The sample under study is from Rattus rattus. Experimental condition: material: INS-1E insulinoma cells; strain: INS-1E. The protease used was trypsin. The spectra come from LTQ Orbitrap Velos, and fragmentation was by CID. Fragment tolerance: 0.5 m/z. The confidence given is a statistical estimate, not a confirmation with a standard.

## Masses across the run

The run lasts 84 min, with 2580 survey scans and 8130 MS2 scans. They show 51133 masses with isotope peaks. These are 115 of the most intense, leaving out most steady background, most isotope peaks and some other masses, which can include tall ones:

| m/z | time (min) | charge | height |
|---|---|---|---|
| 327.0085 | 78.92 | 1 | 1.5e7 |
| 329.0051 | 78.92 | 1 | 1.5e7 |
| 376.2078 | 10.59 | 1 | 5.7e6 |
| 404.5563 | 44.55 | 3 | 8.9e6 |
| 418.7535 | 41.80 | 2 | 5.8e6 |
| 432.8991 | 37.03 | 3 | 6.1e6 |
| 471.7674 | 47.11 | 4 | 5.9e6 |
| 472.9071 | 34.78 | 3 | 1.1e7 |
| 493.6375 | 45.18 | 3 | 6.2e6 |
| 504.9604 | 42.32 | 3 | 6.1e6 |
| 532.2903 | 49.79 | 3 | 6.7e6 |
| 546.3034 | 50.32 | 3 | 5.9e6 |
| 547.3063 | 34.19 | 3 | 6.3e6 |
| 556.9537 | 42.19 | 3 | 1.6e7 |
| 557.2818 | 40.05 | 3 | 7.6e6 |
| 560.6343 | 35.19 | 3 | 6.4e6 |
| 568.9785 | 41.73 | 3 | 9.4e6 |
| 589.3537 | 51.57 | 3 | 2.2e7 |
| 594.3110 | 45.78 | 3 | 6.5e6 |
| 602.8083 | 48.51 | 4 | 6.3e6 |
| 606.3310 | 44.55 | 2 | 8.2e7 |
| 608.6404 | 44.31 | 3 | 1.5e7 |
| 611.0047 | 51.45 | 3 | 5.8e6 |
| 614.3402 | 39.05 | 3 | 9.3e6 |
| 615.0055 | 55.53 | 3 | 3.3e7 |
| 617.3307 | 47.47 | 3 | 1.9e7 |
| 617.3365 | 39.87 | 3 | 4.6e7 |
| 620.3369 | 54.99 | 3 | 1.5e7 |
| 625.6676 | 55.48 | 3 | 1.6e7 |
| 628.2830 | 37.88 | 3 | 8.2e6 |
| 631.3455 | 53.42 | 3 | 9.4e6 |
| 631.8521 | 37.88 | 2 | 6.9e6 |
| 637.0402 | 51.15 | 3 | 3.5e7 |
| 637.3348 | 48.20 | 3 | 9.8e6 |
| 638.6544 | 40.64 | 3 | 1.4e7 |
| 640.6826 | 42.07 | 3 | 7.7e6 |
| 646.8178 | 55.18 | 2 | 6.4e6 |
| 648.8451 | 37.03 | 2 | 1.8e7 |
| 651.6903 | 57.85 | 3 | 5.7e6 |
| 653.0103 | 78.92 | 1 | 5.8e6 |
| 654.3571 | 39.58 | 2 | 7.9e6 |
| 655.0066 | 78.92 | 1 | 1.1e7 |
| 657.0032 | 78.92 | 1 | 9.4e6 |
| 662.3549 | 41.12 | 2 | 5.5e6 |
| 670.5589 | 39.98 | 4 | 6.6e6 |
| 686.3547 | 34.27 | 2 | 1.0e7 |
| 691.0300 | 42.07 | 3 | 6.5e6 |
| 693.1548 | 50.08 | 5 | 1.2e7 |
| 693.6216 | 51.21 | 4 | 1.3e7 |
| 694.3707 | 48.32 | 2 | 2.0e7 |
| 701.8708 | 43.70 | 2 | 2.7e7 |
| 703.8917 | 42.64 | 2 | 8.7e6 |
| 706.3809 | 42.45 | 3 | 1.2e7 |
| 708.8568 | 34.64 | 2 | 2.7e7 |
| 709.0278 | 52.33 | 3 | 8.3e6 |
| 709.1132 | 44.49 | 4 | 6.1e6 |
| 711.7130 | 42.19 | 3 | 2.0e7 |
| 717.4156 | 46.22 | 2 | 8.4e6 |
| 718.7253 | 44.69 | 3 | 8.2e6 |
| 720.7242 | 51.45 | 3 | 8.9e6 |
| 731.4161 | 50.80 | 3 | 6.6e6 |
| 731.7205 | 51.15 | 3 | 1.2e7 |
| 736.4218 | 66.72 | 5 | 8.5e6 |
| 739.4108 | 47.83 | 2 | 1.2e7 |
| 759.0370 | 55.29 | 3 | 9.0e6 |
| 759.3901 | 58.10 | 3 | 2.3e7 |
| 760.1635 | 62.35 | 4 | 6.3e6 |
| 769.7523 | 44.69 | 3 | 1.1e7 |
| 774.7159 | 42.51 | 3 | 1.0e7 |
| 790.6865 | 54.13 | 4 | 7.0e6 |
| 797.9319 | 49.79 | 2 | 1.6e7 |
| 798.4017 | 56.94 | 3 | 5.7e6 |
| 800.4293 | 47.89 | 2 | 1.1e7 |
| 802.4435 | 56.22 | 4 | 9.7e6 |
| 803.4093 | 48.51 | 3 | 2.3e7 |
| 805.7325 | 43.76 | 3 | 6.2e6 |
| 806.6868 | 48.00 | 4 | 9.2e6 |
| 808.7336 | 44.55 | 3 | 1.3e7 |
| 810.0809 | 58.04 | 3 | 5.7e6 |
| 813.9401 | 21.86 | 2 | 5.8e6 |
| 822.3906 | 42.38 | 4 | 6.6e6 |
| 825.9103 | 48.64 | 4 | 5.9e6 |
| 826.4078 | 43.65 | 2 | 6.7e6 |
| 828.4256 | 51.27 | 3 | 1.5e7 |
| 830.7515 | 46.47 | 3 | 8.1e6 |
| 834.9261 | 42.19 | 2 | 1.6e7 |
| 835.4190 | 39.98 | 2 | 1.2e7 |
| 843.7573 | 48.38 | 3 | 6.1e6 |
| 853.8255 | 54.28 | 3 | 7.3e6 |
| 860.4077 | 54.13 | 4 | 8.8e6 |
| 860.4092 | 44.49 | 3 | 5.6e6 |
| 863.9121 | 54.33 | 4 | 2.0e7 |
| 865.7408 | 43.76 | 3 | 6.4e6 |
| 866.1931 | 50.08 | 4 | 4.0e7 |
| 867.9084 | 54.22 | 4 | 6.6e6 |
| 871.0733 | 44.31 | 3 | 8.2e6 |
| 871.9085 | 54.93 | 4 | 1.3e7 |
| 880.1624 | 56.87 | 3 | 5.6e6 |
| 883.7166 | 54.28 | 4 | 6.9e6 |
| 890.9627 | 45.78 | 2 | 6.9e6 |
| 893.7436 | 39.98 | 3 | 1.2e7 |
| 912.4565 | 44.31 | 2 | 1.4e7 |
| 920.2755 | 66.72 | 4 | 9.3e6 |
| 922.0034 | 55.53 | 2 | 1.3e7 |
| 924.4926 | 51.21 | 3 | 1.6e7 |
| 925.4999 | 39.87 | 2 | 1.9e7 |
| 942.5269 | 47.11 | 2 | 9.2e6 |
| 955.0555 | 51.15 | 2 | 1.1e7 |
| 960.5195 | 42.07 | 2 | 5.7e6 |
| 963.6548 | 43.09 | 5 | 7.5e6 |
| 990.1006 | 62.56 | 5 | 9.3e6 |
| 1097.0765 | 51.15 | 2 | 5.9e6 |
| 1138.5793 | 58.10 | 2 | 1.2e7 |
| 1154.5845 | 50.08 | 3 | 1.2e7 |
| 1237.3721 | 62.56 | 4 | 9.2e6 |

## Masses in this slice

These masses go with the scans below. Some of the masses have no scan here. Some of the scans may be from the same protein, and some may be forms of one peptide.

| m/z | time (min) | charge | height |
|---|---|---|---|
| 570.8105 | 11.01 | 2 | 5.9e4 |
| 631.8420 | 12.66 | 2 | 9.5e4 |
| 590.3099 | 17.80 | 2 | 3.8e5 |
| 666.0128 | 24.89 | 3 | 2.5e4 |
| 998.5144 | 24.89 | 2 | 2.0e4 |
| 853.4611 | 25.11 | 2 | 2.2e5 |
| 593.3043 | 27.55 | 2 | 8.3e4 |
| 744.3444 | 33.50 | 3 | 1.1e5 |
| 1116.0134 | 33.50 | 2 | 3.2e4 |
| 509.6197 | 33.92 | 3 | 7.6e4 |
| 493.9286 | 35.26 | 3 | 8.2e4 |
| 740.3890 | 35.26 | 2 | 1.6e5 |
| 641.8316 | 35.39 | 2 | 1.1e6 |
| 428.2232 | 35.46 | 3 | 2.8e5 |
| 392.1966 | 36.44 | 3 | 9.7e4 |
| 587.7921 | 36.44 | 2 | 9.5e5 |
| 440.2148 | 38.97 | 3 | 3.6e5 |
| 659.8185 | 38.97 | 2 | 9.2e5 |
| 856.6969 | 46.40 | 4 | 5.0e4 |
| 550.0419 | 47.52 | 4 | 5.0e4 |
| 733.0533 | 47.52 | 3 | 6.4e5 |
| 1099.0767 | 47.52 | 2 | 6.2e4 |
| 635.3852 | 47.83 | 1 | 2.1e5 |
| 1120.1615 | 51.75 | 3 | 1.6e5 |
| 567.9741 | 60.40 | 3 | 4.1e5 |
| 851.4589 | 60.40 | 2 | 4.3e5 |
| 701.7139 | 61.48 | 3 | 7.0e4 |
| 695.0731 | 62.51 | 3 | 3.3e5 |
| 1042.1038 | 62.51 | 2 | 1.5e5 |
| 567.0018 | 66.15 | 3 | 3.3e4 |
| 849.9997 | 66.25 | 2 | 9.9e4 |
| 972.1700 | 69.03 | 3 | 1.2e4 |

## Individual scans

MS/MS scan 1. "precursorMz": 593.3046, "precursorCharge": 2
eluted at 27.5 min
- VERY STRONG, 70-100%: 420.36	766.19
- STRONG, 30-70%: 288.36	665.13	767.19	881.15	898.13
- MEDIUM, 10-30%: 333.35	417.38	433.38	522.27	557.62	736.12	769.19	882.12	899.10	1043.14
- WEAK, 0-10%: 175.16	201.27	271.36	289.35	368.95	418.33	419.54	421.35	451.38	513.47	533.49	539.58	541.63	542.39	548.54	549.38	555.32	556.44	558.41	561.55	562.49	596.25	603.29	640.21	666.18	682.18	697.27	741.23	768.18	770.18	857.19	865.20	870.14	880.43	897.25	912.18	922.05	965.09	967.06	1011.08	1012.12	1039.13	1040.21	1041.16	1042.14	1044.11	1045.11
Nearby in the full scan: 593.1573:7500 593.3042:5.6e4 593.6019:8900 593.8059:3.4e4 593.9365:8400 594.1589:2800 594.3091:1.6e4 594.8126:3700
Sequence: [iTRAQ8plex]-DYGEELR [0.95]
Fragment annotation: 766.19 -> y6, 420.36 -> b1, 898.13 -> b5, 288.36 -> y2, 767.19 -> y6 iso1, 899.10 -> b5 iso1, 769.19 -> b4, 417.38 -> y3, 603.29 -> y5, 421.35 -> b1 iso1, 555.32 -> a2, 175.16 -> y1, 770.18 -> b4 iso1, 640.21 -> b3, 880.43 -> b5-H2O, 418.33 -> y3 iso1

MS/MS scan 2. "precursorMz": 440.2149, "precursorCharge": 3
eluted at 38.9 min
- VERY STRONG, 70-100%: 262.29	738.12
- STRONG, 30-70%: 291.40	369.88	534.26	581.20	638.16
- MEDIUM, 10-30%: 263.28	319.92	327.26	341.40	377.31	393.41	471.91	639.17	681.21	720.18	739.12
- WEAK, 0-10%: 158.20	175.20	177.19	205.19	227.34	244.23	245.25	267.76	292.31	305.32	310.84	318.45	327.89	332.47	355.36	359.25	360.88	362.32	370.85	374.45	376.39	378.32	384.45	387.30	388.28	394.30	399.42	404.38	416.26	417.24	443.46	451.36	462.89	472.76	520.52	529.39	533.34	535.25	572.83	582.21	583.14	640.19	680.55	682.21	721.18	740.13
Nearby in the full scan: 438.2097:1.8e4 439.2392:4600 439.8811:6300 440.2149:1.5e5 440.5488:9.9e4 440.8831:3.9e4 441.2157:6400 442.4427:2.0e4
Sequence: [iTRAQ8plex]-GGN[Deamidated]FGFGDSR [0.95]
Fragment annotation: 262.29 -> y2, 738.12 -> b5, 369.88 -> b5++, 291.40 -> y5++, 581.20 -> y5, 534.26 -> b3, 638.16 -> y6, 341.40 -> b4++, 319.92 -> y6++, 471.91 -> b7++, 681.21 -> b4, 739.12 -> b5 iso1, 393.41 -> y7++, 377.31 -> y3, 639.17 -> y6 iso1, 582.21 -> y5 iso1, 360.88 -> b5-H2O++, 535.25 -> b3 iso1, 682.21 -> b4 iso1, 529.39 -> b8++, 362.32 -> b1, 378.32 -> y3 iso1, 175.20 -> y1

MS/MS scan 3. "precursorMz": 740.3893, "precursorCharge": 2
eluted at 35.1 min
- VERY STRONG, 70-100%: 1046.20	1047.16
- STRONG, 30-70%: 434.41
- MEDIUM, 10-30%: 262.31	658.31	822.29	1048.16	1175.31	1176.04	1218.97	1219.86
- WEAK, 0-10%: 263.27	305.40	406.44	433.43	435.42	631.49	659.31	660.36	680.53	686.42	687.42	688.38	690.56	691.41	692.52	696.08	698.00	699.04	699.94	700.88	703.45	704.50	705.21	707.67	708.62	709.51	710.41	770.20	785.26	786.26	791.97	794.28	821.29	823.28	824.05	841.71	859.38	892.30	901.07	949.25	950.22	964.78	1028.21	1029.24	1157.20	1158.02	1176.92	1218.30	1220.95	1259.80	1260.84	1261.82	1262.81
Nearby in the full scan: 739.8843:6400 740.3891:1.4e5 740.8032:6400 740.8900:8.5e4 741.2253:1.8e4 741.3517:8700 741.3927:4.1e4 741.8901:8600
Sequence: [iTRAQ8plex]-EPGAYPALDSR [0.99]
Fragment annotation: 1046.20 -> y10, 1047.16 -> y10 iso1, 434.41 -> b1, 262.31 -> y2, 658.31 -> y6, 822.29 -> b5, 1218.30 -> b9, 435.42 -> b1 iso1, 821.29 -> y7, 823.28 -> b5 iso1, 949.25 -> y9, 892.30 -> y8, 950.22 -> y9 iso1

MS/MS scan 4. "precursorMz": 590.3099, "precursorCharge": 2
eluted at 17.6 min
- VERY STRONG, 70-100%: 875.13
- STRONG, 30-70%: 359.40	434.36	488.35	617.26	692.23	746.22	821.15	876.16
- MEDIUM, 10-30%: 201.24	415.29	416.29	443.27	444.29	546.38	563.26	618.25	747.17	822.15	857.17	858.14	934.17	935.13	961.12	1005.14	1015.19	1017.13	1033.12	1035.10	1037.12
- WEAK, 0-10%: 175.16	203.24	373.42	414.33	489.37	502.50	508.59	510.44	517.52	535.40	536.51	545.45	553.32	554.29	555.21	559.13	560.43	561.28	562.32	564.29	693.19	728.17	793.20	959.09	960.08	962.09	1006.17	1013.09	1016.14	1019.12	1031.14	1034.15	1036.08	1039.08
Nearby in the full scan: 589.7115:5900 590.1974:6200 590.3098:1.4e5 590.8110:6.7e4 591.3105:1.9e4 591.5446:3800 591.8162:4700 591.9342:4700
Sequence: [iTRAQ8plex]-EEEELAR [0.98]
Fragment annotation: 434.36 -> b1, 746.22 -> y6, 821.15 -> b4, 617.26 -> y5, 488.35 -> y4, 359.40 -> y3, 692.23 -> b3, 563.26 -> b2, 747.17 -> y6 iso1, 822.15 -> b4 iso1, 618.25 -> y5 iso1, 175.16 -> y1, 489.37 -> y4 iso1, 693.19 -> b3 iso1, 535.40 -> a2, 564.29 -> b2 iso1

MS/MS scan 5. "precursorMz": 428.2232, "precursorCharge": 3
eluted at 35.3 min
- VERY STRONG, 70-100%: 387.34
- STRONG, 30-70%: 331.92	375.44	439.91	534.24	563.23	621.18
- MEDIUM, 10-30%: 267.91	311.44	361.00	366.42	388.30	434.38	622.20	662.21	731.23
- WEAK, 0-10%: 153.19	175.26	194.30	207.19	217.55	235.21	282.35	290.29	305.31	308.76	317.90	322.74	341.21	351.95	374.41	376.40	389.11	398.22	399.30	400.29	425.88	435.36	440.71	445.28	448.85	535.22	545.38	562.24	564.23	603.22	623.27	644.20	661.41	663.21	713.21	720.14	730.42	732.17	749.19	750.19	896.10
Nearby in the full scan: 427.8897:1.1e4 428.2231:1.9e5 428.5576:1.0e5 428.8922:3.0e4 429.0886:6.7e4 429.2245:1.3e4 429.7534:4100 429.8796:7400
Sequence: [iTRAQ8plex]-EEVSFPDR [0.99]
Fragment annotation: 387.34 -> y3, 439.91 -> b5-H2O++, 621.18 -> y5, 563.23 -> b2, 534.24 -> y4, 375.44 -> b4++, 311.44 -> y5++, 662.21 -> b3, 366.42 -> b4-H2O++, 731.23 -> b4-H2O, 622.20 -> y5 iso1, 388.30 -> y3 iso1, 361.00 -> y6++, 434.38 -> b1, 267.91 -> y4++, 448.85 -> b5++, 564.23 -> b2 iso1, 749.19 -> b4, 663.21 -> b3 iso1, 732.17 -> b4-H2O iso1, 194.30 -> y3++, 644.20 -> b3-H2O, 720.14 -> y6, 750.19 -> b4 iso1, 435.36 -> b1 iso1

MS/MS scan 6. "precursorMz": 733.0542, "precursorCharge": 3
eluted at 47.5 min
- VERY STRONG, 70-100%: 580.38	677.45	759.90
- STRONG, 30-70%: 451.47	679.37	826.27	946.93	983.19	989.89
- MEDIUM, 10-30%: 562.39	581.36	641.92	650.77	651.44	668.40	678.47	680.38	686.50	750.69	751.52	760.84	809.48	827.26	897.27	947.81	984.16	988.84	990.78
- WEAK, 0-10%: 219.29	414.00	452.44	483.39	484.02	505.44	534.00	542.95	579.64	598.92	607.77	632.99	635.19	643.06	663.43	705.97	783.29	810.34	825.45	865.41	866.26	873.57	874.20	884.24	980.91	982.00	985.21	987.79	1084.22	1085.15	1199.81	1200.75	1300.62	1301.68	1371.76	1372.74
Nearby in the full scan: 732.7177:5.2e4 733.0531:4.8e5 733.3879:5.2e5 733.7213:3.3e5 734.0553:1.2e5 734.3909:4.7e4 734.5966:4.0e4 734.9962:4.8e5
Sequence: [iTRAQ8plex]-SIYDTVTDTAM[Oxidation]VEK[iTRAQ8plex] [0.99]
Fragment annotation: 759.90 -> b11++, 677.45 -> b10-H2O++, 580.38 -> y2, 679.37 -> y3, 826.27 -> y4, 983.19 -> b6, 451.47 -> y1, 641.92 -> b9-H2O++, 809.48 -> b12++ or y4-NH3, 686.50 -> b10++, 562.39 -> y2-H2O, 581.36 -> y2 iso1, 984.16 -> b6 iso1, 650.77 -> b9++, 827.26 -> y4 iso1, 680.38 -> y3 iso1, 668.40 -> b3, 897.27 -> y5, 1371.76 -> b10, 414.00 -> y4++, 1300.62 -> b9, 542.95 -> b7++, 884.24 -> b5, 505.44 -> b2, 874.20 -> b13++, 607.77 -> y8++, 598.92 -> y8-H2O++, 1372.74 -> b10 iso1, 783.29 -> b4, 452.44 -> y1 iso1, 1301.68 -> b9 iso1

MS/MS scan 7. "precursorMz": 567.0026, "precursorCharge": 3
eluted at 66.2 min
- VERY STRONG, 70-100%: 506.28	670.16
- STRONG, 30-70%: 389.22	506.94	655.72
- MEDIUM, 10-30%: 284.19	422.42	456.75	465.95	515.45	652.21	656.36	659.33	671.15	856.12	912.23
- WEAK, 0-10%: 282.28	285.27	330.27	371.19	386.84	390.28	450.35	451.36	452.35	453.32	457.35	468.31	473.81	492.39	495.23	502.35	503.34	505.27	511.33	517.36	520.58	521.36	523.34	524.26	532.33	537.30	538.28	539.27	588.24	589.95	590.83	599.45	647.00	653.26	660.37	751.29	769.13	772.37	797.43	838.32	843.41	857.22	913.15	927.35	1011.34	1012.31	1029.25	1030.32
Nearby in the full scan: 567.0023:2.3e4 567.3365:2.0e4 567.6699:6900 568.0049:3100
Sequence: [iTRAQ8plex]-LVAALASVPALPGES [0.99]
Fragment annotation: 670.16 -> y7, 506.28 -> b8-H2O++, 389.22 -> y4, 655.72 -> b11++, 671.15 -> y7 iso1, 652.21 -> y7-H2O, 515.45 -> b8++, 422.42 -> b6++, 456.75 -> b7-H2O++, 659.33 -> b4, 856.12 -> y9, 465.95 -> b7++, 386.84 -> b5++, 857.22 -> y9 iso1, 772.37 -> b5, 653.26 -> y7-H2O iso1, 769.13 -> y8, 660.37 -> b4 iso1, 843.41 -> b6, 588.24 -> b3, 927.35 -> y10

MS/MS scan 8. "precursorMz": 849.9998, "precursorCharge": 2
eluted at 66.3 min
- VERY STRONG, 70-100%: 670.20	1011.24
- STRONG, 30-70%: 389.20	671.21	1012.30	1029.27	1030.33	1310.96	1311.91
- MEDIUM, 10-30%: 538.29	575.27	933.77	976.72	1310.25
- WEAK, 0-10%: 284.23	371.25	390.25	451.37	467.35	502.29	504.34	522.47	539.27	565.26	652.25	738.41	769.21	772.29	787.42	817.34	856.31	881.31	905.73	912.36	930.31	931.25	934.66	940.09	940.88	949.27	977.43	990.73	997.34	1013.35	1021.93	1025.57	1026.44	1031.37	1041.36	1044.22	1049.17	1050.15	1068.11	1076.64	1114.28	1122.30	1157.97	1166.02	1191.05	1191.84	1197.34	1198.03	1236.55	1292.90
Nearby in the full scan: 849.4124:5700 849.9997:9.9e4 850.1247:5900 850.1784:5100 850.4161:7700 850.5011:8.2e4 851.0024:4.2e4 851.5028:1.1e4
The same neutral mass as scan 7, in a different charge state and at about the same time. Recurring here: that scan's b5, y4, y7, y8 and y9.
Sequence: [iTRAQ8plex]-LVAALASVPALPGES [0.90]
Fragment annotation: 670.20 -> y7, 1029.27 -> b8, 1310.96 -> b11, 671.21 -> y7 iso1, 389.20 -> y4, 1311.91 -> b11 iso1, 1030.33 -> b8 iso1, 930.31 -> b7, 772.29 -> b5, 769.21 -> y8, 912.36 -> b7-H2O, 856.31 -> y9, 652.25 -> y7-H2O

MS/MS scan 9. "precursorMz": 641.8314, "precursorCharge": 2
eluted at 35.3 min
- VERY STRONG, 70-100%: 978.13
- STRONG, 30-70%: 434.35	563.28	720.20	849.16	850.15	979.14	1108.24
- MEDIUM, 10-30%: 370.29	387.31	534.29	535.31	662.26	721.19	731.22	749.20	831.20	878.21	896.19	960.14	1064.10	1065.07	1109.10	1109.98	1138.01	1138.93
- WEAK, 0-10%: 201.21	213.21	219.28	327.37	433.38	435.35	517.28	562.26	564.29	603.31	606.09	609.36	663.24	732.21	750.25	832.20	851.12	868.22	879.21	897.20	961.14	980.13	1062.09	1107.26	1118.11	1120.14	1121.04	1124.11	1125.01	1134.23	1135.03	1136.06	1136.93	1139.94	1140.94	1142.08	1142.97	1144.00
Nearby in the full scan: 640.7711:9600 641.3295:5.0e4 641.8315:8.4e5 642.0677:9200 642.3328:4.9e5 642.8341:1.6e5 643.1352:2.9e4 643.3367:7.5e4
Same neutral mass as scan 5, at another charge and at about the same time. Recurring here: scan 5's b1, b2, b3, b4, y3, y4 and y6.
Sequence: [iTRAQ8plex]-EEVSFPDR [0.99]
Fragment annotation: 849.16 -> y7, 720.20 -> y6, 434.35 -> b1, 563.28 -> b2, 1108.24 -> b7, 850.15 -> y7 iso1, 1109.10 -> b7 iso1, 662.26 -> b3, 721.19 -> y6 iso1, 878.21 -> b5-H2O, 896.19 -> b5, 731.22 -> b4-H2O, 534.29 -> y4, 387.31 -> y3, 749.20 -> b4, 831.20 -> y7-H2O, 564.29 -> b2 iso1, 897.20 -> b5 iso1, 435.35 -> b1 iso1, 879.21 -> b5-H2O iso1, 663.24 -> b3 iso1, 732.21 -> b4-H2O iso1, 750.25 -> b4 iso1

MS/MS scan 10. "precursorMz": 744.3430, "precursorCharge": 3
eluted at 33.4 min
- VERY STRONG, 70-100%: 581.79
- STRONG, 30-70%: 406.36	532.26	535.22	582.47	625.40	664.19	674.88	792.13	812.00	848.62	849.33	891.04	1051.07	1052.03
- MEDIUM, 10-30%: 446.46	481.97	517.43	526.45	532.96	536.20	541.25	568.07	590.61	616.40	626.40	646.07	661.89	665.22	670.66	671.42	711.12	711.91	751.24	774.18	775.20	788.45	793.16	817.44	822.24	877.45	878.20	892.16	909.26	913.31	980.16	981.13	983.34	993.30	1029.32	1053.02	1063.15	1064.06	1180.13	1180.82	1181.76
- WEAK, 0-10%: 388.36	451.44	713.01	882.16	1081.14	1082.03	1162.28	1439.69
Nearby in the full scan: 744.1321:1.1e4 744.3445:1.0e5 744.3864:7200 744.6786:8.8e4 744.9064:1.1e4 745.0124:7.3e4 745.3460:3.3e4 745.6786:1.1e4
Sequence: [iTRAQ8plex]-SETEASATVC[Carbamidomethyl]VQEEC[Carbamidomethyl]AR [0.99]
Fragment annotation: 581.79 -> b9-H2O++, 532.26 -> b8-H2O++, 792.13 -> y6, 1051.07 -> y8, 848.62 -> b13++, 664.19 -> y5, 1052.03 -> y8 iso1, 891.04 -> y7, 535.22 -> y4, 980.16 -> b7, 661.89 -> y11++ or b10-H2O++, 793.16 -> y6 iso1, 526.45 -> y8++, 822.24 -> b5, 913.31 -> b14++, 646.07 -> y5-H2O, 541.25 -> b8++, 775.20 -> y6-NH3 or b12-H2O++, 774.18 -> y6-H2O, 665.22 -> y5 iso1, 892.16 -> y7 iso1, 1029.32 -> b16++, 670.66 -> b10++, 981.13 -> b7 iso1, 993.30 -> b15++, 751.24 -> b4, 909.26 -> b6, 536.20 -> y4 iso1, 590.61 -> b9++, 1439.69 -> b11

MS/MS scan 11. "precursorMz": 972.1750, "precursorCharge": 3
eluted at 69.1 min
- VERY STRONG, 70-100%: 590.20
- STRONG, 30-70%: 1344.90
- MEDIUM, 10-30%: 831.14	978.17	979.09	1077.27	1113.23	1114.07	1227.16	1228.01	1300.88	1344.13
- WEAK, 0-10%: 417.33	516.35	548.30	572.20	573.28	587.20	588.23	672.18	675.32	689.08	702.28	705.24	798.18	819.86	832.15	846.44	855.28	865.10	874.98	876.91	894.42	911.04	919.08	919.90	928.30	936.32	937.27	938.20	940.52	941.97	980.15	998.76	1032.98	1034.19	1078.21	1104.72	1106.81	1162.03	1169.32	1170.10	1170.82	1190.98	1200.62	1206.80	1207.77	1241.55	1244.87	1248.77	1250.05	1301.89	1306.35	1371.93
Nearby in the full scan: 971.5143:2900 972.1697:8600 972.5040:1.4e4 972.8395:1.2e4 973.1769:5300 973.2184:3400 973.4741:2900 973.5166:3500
Sequence: NLSFNITEDELK[iTRAQ8plex]EVFEDAVEIR [0.90]
Fragment annotation: 1114.07 -> y16++, 978.17 -> y8, 1344.13 -> y20++, 1300.88 -> y19++, 979.09 -> y8 iso1, 1227.16 -> y18++, 1077.27 -> y9, 831.14 -> y7, 587.20 -> y5, 919.08 -> b8 or b13++, 702.28 -> y6, 819.86 -> y11++, 689.08 -> b6, 832.15 -> y7 iso1, 1170.10 -> y17++, 672.18 -> b6-NH3, 1078.21 -> y9 iso1, 588.23 -> y5 iso1, 1034.19 -> b9, 1106.81 -> b16++

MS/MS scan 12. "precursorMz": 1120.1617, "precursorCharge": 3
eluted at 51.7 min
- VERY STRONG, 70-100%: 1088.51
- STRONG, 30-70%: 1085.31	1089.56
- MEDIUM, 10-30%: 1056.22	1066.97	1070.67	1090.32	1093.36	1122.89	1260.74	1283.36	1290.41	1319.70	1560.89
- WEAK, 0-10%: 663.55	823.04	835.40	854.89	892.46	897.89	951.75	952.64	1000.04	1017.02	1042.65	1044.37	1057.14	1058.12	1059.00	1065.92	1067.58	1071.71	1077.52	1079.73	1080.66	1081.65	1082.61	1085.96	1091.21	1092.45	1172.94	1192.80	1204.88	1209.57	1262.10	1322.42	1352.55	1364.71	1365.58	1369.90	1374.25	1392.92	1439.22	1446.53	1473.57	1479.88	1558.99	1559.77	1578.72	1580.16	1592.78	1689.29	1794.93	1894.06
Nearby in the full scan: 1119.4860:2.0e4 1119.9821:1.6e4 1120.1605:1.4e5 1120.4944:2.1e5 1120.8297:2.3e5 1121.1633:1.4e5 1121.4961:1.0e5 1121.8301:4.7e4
Sequence: no reliable match

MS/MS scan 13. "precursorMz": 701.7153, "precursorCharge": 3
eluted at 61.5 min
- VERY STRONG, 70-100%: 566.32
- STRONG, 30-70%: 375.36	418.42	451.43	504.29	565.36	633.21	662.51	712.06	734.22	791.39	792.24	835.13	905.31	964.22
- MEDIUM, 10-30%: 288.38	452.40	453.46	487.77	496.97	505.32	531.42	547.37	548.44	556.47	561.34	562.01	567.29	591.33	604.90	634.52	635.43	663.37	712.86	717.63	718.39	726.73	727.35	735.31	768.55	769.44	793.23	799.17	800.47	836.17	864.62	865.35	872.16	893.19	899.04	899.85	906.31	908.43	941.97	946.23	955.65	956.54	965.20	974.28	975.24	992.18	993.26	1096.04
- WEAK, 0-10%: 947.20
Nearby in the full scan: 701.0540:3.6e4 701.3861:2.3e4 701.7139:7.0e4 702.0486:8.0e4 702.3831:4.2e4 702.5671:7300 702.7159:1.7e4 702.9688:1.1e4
Sequence: [iTRAQ8plex]-LFIGGLSFETTEESLR [0.99]
Fragment annotation: 504.29 -> y4, 835.13 -> y7, 633.21 -> y5, 565.36 -> b2, 792.24 -> b5, 791.39 -> b12-H2O++, 418.42 -> y7++ or b1, 734.22 -> y6, 964.22 -> y8, 375.36 -> y3, 905.31 -> b6, 908.43 -> b14++, 965.20 -> y8 iso1, 561.34 -> b8-H2O++, 800.47 -> b12++, 836.17 -> y7 iso1, 793.23 -> b5 iso1, 906.31 -> b6 iso1, 556.47 -> y9++, 505.32 -> y4 iso1

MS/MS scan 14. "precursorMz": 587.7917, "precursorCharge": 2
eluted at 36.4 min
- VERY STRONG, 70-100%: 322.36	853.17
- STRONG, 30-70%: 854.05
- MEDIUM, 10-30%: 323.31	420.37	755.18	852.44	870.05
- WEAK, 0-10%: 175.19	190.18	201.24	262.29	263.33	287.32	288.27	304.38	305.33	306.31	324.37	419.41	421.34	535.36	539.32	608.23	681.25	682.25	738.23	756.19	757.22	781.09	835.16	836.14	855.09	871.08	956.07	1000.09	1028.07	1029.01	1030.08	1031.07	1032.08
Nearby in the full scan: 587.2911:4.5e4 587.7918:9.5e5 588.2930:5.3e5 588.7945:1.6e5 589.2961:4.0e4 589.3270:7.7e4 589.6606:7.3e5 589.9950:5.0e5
Sequence: [iTRAQ8plex]-DFNGDFR [0.98]
Fragment annotation: 853.17 -> b5, 322.36 -> y2, 854.05 -> b5 iso1, 420.37 -> b1, 755.18 -> y6, 756.19 -> y6 iso1, 681.25 -> b3, 836.14 -> b5-NH3, 421.34 -> b1 iso1, 539.32 -> a2, 175.19 -> y1, 682.25 -> b3 iso1

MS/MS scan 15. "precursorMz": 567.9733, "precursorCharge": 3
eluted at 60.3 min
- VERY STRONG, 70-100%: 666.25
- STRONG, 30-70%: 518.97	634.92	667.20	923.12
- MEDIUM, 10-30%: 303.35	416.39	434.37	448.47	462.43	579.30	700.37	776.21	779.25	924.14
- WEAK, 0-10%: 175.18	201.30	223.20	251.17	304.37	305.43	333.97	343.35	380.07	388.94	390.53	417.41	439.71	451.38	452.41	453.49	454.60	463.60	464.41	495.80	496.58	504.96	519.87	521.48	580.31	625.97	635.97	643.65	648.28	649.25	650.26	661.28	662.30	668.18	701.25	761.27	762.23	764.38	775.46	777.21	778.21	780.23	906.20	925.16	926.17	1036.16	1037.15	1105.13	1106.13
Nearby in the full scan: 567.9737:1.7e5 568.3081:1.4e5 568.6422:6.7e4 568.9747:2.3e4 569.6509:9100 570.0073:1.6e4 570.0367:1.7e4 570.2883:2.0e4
Sequence: [iTRAQ8plex]-ELNDFISYLQR [0.99]
Fragment annotation: 666.25 -> y5, 923.12 -> b5, 518.97 -> b6++, 667.20 -> y5 iso1, 634.92 -> y10++, 776.21 -> b4, 462.43 -> b5++, 579.30 -> y4, 416.39 -> y3, 779.25 -> y6, 924.14 -> b5 iso1, 700.37 -> b9++, 303.35 -> y2, 434.37 -> b1, 388.94 -> b4++, 780.23 -> y6 iso1, 777.21 -> b4 iso1, 580.31 -> y4 iso1, 661.28 -> b3, 649.25 -> y5-NH3, 417.41 -> y3 iso1, 648.28 -> y5-H2O, 764.38 -> b10++, 175.18 -> y1, 643.65 -> b8++, 650.26 -> y5-NH3 iso1, 662.30 -> b3 iso1

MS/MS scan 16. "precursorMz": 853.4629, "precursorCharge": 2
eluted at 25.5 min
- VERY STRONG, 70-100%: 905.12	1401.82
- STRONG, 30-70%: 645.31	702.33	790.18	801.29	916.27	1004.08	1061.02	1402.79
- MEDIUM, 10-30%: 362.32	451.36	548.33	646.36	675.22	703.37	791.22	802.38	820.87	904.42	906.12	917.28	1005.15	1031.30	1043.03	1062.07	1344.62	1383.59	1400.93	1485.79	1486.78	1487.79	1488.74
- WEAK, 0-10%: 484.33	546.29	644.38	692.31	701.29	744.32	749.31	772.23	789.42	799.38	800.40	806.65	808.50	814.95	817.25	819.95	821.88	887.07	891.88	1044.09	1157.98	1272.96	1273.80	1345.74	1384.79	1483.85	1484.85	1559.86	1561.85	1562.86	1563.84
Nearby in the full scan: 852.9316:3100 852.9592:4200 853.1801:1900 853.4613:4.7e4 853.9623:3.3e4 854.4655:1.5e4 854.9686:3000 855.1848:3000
Sequence: [iTRAQ8plex]-GPSEDDVGPPK[iTRAQ8plex] [0.99]
Fragment annotation: 905.12 -> b6, 702.33 -> y4, 801.29 -> y5, 645.31 -> y3, 1004.08 -> b7, 1061.02 -> b8, 790.18 -> b5, 916.27 -> y6, 906.12 -> b6 iso1, 451.36 -> y1, 1344.62 -> y10, 362.32 -> b1, 548.33 -> y2, 1062.07 -> b8 iso1, 802.38 -> y5 iso1, 1005.15 -> b7 iso1, 1031.30 -> y7, 675.22 -> b4, 917.28 -> y6 iso1, 703.37 -> y4 iso1, 646.36 -> y3 iso1, 791.22 -> b5 iso1, 1345.74 -> y10 iso1, 772.23 -> b5-H2O, 887.07 -> b6-H2O, 546.29 -> b3

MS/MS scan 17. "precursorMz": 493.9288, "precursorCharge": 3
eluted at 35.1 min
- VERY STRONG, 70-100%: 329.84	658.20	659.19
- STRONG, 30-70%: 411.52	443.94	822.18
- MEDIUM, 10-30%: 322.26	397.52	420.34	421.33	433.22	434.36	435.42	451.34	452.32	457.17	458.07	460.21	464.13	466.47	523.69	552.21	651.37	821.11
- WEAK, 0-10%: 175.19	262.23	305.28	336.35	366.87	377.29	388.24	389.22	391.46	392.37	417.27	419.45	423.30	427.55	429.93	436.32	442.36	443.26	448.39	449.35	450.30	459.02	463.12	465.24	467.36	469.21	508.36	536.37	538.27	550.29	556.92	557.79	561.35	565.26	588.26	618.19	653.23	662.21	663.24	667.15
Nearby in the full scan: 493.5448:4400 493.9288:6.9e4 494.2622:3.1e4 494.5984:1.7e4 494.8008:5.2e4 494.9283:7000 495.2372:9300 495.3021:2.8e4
The same neutral mass as scan 3, in a different charge state and at about the same time. Shared peaks include scan 3's b5, y2, y6 and y7.
Sequence: [iTRAQ8plex]-EPGAYPALDSR [0.99]
Fragment annotation: 658.20 -> y6, 329.84 -> y6++, 411.52 -> b5++ or y7++, 822.18 -> b5, 523.69 -> y10++, 451.34 -> b6-H2O++, 460.21 -> b6++, 552.21 -> b8++, 821.11 -> y7, 561.35 -> y5, 262.23 -> y2, 653.23 -> b10++, 588.26 -> b3

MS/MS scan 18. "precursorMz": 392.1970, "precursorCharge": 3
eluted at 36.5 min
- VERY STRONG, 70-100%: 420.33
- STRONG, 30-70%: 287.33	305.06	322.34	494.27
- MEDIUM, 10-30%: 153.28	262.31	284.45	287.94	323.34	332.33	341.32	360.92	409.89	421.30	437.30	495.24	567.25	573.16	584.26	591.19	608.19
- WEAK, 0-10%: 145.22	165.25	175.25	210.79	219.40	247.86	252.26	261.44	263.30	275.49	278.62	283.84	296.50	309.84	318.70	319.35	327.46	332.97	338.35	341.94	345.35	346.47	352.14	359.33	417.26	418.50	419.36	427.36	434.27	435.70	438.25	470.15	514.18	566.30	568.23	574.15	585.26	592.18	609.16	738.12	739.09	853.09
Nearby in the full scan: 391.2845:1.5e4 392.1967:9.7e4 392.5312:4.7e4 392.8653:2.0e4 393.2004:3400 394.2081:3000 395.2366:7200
The same neutral mass as scan 14, at another charge and at about the same time. Shared peaks include scan 14's b1, y1 and y2.
Sequence: [iTRAQ8plex]-DFNGDFR [0.99]
Fragment annotation: 420.33 -> b1, 322.34 -> y2, 494.27 -> y4, 305.06 -> y5++, 567.25 -> b2, 341.32 -> b3++, 437.30 -> y3, 284.45 -> b2++, 360.92 -> b4-H2O++, 495.24 -> y4 iso1, 608.19 -> y5, 421.30 -> b1 iso1, 427.36 -> b5++, 568.23 -> b2 iso1, 247.86 -> y4++, 438.25 -> y3 iso1, 175.25 -> y1, 609.16 -> y5 iso1

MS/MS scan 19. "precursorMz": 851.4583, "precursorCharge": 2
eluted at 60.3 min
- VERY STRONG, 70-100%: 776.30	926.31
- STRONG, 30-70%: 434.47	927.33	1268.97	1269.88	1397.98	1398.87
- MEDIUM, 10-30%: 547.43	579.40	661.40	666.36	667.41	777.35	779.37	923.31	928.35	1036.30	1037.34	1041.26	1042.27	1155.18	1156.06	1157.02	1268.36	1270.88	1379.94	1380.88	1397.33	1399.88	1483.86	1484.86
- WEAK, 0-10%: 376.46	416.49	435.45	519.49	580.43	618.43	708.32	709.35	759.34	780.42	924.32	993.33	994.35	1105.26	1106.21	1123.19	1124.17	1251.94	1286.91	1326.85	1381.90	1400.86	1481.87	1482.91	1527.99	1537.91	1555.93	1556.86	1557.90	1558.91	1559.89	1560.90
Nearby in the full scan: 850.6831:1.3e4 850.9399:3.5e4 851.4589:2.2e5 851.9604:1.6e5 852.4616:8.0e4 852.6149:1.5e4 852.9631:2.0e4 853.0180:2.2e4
The same neutral mass as scan 15, at another charge and at about the same time. Recurring here: that scan's b1, b3, b4, b5, y4, y5 and y6.
Sequence: [iTRAQ8plex]-ELNDFISYLQR [0.99]
Fragment annotation: 926.31 -> y7, 776.30 -> b4, 927.33 -> y7 iso1, 1268.97 -> y10, 434.47 -> b1, 1269.88 -> y10 iso1, 666.36 -> y5, 777.35 -> b4 iso1, 923.31 -> b5, 1036.30 -> b6, 547.43 -> b2, 1041.26 -> y8, 779.37 -> y6, 661.40 -> b3, 1037.34 -> b6 iso1, 1042.27 -> y8 iso1, 579.40 -> y4, 667.41 -> y5 iso1, 924.32 -> b5 iso1, 435.45 -> b1 iso1, 780.42 -> y6 iso1, 759.34 -> b4-NH3, 1527.99 -> b10, 519.49 -> a2, 580.43 -> y4 iso1

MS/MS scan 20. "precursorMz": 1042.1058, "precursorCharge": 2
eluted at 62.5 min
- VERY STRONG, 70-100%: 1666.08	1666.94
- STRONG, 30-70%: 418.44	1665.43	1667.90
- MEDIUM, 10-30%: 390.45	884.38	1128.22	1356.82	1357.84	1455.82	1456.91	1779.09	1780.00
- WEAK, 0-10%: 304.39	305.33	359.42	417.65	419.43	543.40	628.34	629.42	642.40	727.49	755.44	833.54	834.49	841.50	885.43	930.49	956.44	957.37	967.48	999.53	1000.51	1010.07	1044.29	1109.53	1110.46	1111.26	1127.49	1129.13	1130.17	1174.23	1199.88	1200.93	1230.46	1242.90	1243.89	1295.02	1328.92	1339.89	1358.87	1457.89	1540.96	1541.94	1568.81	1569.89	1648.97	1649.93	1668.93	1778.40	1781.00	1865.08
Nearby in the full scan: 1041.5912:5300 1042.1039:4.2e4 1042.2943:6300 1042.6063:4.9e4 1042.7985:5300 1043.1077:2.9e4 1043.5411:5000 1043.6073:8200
Sequence: [iTRAQ8plex]-LPIVNDQDELVAIIAR [0.99]
Fragment annotation: 1666.08 -> y15, 1666.94 -> y15 iso1, 418.44 -> b1, 1356.82 -> y12, 1455.82 -> y13, 884.38 -> y8, 1357.84 -> y12 iso1, 1456.91 -> y13 iso1, 390.45 -> a1, 419.43 -> b1 iso1, 1127.49 -> y10, 628.34 -> b3, 885.43 -> y8 iso1, 956.44 -> b6, 1199.88 -> b8, 833.54 -> y15++, 957.37 -> b6 iso1, 727.49 -> b4, 543.40 -> y5, 359.42 -> y3, 1648.97 -> y15-NH3, 755.44 -> y7, 1200.93 -> b8 iso1, 1649.93 -> y15-NH3 iso1, 999.53 -> y9, 1110.46 -> y10-NH3, 1109.53 -> y10-H2O, 1000.51 -> y9 iso1, 1541.94 -> b11 iso1, 1540.96 -> b11, 1328.92 -> b9, 629.42 -> b3 iso1, 642.40 -> y6, 841.50 -> b5, 1568.81 -> y14, 1569.89 -> y14 iso1

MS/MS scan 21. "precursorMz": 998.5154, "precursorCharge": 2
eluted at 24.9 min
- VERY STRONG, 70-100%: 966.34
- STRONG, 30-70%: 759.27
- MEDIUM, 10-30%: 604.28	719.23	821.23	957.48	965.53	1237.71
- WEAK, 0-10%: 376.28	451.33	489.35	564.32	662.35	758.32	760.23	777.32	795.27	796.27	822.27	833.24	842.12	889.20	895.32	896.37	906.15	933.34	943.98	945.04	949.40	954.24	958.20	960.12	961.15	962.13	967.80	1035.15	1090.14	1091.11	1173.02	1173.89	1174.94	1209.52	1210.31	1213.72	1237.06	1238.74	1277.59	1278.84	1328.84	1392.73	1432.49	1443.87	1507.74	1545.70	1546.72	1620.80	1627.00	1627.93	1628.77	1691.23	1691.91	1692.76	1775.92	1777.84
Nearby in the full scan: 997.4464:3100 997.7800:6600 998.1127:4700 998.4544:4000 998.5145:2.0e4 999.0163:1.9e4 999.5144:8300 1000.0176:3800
Sequence: [iTRAQ8plex]-AIDDNQEM[Oxidation]PPNK[iTRAQ8plex] [0.99]
Fragment annotation: 759.27 -> y4, 1237.71 -> b8, 604.28 -> b3, 719.23 -> b4, 1277.59 -> y8, 1238.74 -> b8 iso1, 760.23 -> y4 iso1, 451.33 -> y1, 376.28 -> b1, 1392.73 -> y9, 1209.52 -> a8, 489.35 -> b2, 1545.70 -> b11, 833.24 -> b5, 1546.72 -> b11 iso1, 1507.74 -> y10, 933.34 -> a6, 1620.80 -> y11, 662.35 -> y3, 889.20 -> y5-NH3

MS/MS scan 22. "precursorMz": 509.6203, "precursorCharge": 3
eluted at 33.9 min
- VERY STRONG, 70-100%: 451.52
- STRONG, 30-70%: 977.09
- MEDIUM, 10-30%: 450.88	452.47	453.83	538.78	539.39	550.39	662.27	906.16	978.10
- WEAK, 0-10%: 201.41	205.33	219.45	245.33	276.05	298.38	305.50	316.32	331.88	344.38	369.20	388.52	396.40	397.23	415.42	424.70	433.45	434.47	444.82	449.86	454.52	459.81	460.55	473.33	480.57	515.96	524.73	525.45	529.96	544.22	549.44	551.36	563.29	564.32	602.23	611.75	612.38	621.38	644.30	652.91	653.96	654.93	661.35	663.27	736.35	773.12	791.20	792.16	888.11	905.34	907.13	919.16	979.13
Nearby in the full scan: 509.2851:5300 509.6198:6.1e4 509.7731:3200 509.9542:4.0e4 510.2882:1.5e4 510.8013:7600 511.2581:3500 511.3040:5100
Sequence: [iTRAQ8plex]-EEVEDAVK[iTRAQ8plex] [0.99]
Fragment annotation: 451.52 -> y1, 977.09 -> b6, 453.83 -> b5++, 550.39 -> y2, 662.27 -> b3, 906.16 -> b5, 452.47 -> y1 iso1, 978.10 -> b6 iso1, 276.05 -> y2++, 563.29 -> b2, 396.40 -> b4++, 907.13 -> b5 iso1, 551.36 -> y2 iso1, 791.20 -> b4, 663.27 -> b3 iso1, 621.38 -> y3, 736.35 -> y4, 644.30 -> b3-H2O, 444.82 -> b5-H2O++, 564.32 -> b2 iso1, 792.16 -> b4 iso1

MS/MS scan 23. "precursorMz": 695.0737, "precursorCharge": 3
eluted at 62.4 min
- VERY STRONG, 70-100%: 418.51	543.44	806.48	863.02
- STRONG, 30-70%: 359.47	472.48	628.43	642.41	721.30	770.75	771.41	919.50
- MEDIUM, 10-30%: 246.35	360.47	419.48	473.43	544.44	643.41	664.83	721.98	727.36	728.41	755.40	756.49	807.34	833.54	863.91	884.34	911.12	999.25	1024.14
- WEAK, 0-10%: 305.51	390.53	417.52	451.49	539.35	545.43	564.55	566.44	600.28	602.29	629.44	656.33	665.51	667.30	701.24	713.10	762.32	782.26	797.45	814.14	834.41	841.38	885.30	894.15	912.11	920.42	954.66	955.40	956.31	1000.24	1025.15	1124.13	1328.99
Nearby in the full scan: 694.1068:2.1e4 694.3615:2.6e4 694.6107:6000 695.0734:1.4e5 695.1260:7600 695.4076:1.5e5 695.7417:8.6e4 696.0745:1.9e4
Same neutral mass as scan 20, at another charge and at about the same time. Shared peaks include scan 20's b4, b5, b9, y3, y5, y6, y7 and y15++.
Sequence: [iTRAQ8plex]-LPIVNDQDELVAIIAR [0.99]
Fragment annotation: 418.51 -> b1, 806.48 -> b12++, 543.44 -> y5, 863.02 -> b13++, 771.41 -> b11++, 472.48 -> y4, 642.41 -> y6, 359.47 -> y3, 919.50 -> b14++, 628.43 -> b3, 721.30 -> b10++, 544.44 -> y5 iso1, 727.36 -> b4, 833.54 -> y15++, 643.41 -> y6 iso1, 755.40 -> y7, 473.43 -> y4 iso1, 664.83 -> b9++, 419.48 -> b1 iso1, 246.35 -> y2, 756.49 -> y7 iso1, 360.47 -> y3 iso1, 841.38 -> b5, 955.40 -> b15++, 629.44 -> b3 iso1, 564.55 -> y10++, 797.45 -> b12-H2O++, 1328.99 -> b9

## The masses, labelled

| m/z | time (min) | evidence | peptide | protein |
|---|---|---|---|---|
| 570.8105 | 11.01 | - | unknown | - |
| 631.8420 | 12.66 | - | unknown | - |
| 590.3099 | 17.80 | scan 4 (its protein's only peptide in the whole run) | [iTRAQ8plex]-EEEELAR | Stambp (rests on one peptide) |
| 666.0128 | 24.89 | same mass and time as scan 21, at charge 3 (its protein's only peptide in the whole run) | [iTRAQ8plex]-AIDDNQEM[Oxidation]PPNK[iTRAQ8plex] | Thoc2 (rests on one peptide) |
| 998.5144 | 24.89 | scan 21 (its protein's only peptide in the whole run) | [iTRAQ8plex]-AIDDNQEM[Oxidation]PPNK[iTRAQ8plex] | Thoc2 (rests on one peptide) |
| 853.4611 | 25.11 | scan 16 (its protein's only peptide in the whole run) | [iTRAQ8plex]-GPSEDDVGPPK[iTRAQ8plex] | Ddx21 (rests on one peptide) |
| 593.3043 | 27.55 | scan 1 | [iTRAQ8plex]-DYGEELR | Chgb (or a close relative) |
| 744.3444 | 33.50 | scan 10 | [iTRAQ8plex]-SETEASATVC[Carbamidomethyl]VQEEC[Carbamidomethyl]AR | Akap9 |
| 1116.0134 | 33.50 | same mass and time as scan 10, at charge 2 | [iTRAQ8plex]-SETEASATVC[Carbamidomethyl]VQEEC[Carbamidomethyl]AR | Akap9 |
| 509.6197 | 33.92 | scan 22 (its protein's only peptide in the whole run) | [iTRAQ8plex]-EEVEDAVK[iTRAQ8plex] | Mgat5 (rests on one peptide) |
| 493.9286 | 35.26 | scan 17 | [iTRAQ8plex]-EPGAYPALDSR | Chgb |
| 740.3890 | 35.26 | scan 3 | [iTRAQ8plex]-EPGAYPALDSR | Chgb |
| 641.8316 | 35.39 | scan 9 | [iTRAQ8plex]-EEVSFPDR | Chgb |
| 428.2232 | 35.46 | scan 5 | [iTRAQ8plex]-EEVSFPDR | Chgb |
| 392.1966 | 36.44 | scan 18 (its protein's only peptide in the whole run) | [iTRAQ8plex]-DFNGDFR | Sec23b (rests on one peptide) |
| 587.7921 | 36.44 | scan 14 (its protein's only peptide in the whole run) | [iTRAQ8plex]-DFNGDFR | Sec23b (rests on one peptide) |
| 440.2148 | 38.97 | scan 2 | [iTRAQ8plex]-GGN[Deamidated]FGFGDSR | Hnrnpa2b1 |
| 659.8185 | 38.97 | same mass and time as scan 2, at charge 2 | [iTRAQ8plex]-GGN[Deamidated]FGFGDSR | Hnrnpa2b1 |
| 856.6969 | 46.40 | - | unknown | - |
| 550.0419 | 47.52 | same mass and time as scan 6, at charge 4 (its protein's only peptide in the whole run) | [iTRAQ8plex]-SIYDTVTDTAM[Oxidation]VEK[iTRAQ8plex] | Myo7b (rests on one peptide) |
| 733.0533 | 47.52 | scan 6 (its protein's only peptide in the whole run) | [iTRAQ8plex]-SIYDTVTDTAM[Oxidation]VEK[iTRAQ8plex] | Myo7b (rests on one peptide) |
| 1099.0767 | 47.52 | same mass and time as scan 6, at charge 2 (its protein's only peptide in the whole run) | [iTRAQ8plex]-SIYDTVTDTAM[Oxidation]VEK[iTRAQ8plex] | Myo7b (rests on one peptide) |
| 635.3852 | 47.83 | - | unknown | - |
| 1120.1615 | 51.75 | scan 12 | unknown | - |
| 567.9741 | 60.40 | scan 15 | [iTRAQ8plex]-ELNDFISYLQR | Pdia3 |
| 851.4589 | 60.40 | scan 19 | [iTRAQ8plex]-ELNDFISYLQR | Pdia3 |
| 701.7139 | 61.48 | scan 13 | [iTRAQ8plex]-LFIGGLSFETTEESLR | Hnrnpa2b1 |
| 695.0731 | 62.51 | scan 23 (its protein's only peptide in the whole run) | [iTRAQ8plex]-LPIVNDQDELVAIIAR | Impdh1 (rests on one peptide) |
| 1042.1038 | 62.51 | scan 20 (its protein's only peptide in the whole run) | [iTRAQ8plex]-LPIVNDQDELVAIIAR | Impdh1 (rests on one peptide) |
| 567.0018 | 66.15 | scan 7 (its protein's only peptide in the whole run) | [iTRAQ8plex]-LVAALASVPALPGES | Acy1a (or a close relative) (rests on one peptide) |
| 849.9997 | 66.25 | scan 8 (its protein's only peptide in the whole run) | [iTRAQ8plex]-LVAALASVPALPGES | Acy1a (or a close relative) (rests on one peptide) |
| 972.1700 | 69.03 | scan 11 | NLSFNITEDELK[iTRAQ8plex]EVFEDAVEIR | Ncl |

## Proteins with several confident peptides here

- Scans 1, 3, 5, 9 and 17: 3 peptides of Secretogranin-1 (Chgb, O35314, Rattus norvegicus). These scans cover residues 338-344, 420-430 and 492-499 of its 675 residues. 1 of the peptides could also come from a close relative.
- Scans 2 and 13: 2 peptides of Heterogeneous nuclear ribonucleoproteins A2/B1 (Hnrnpa2b1, A7VJC2, Rattus norvegicus). These scans cover residues 23-38 and 204-213 of its 353 residues.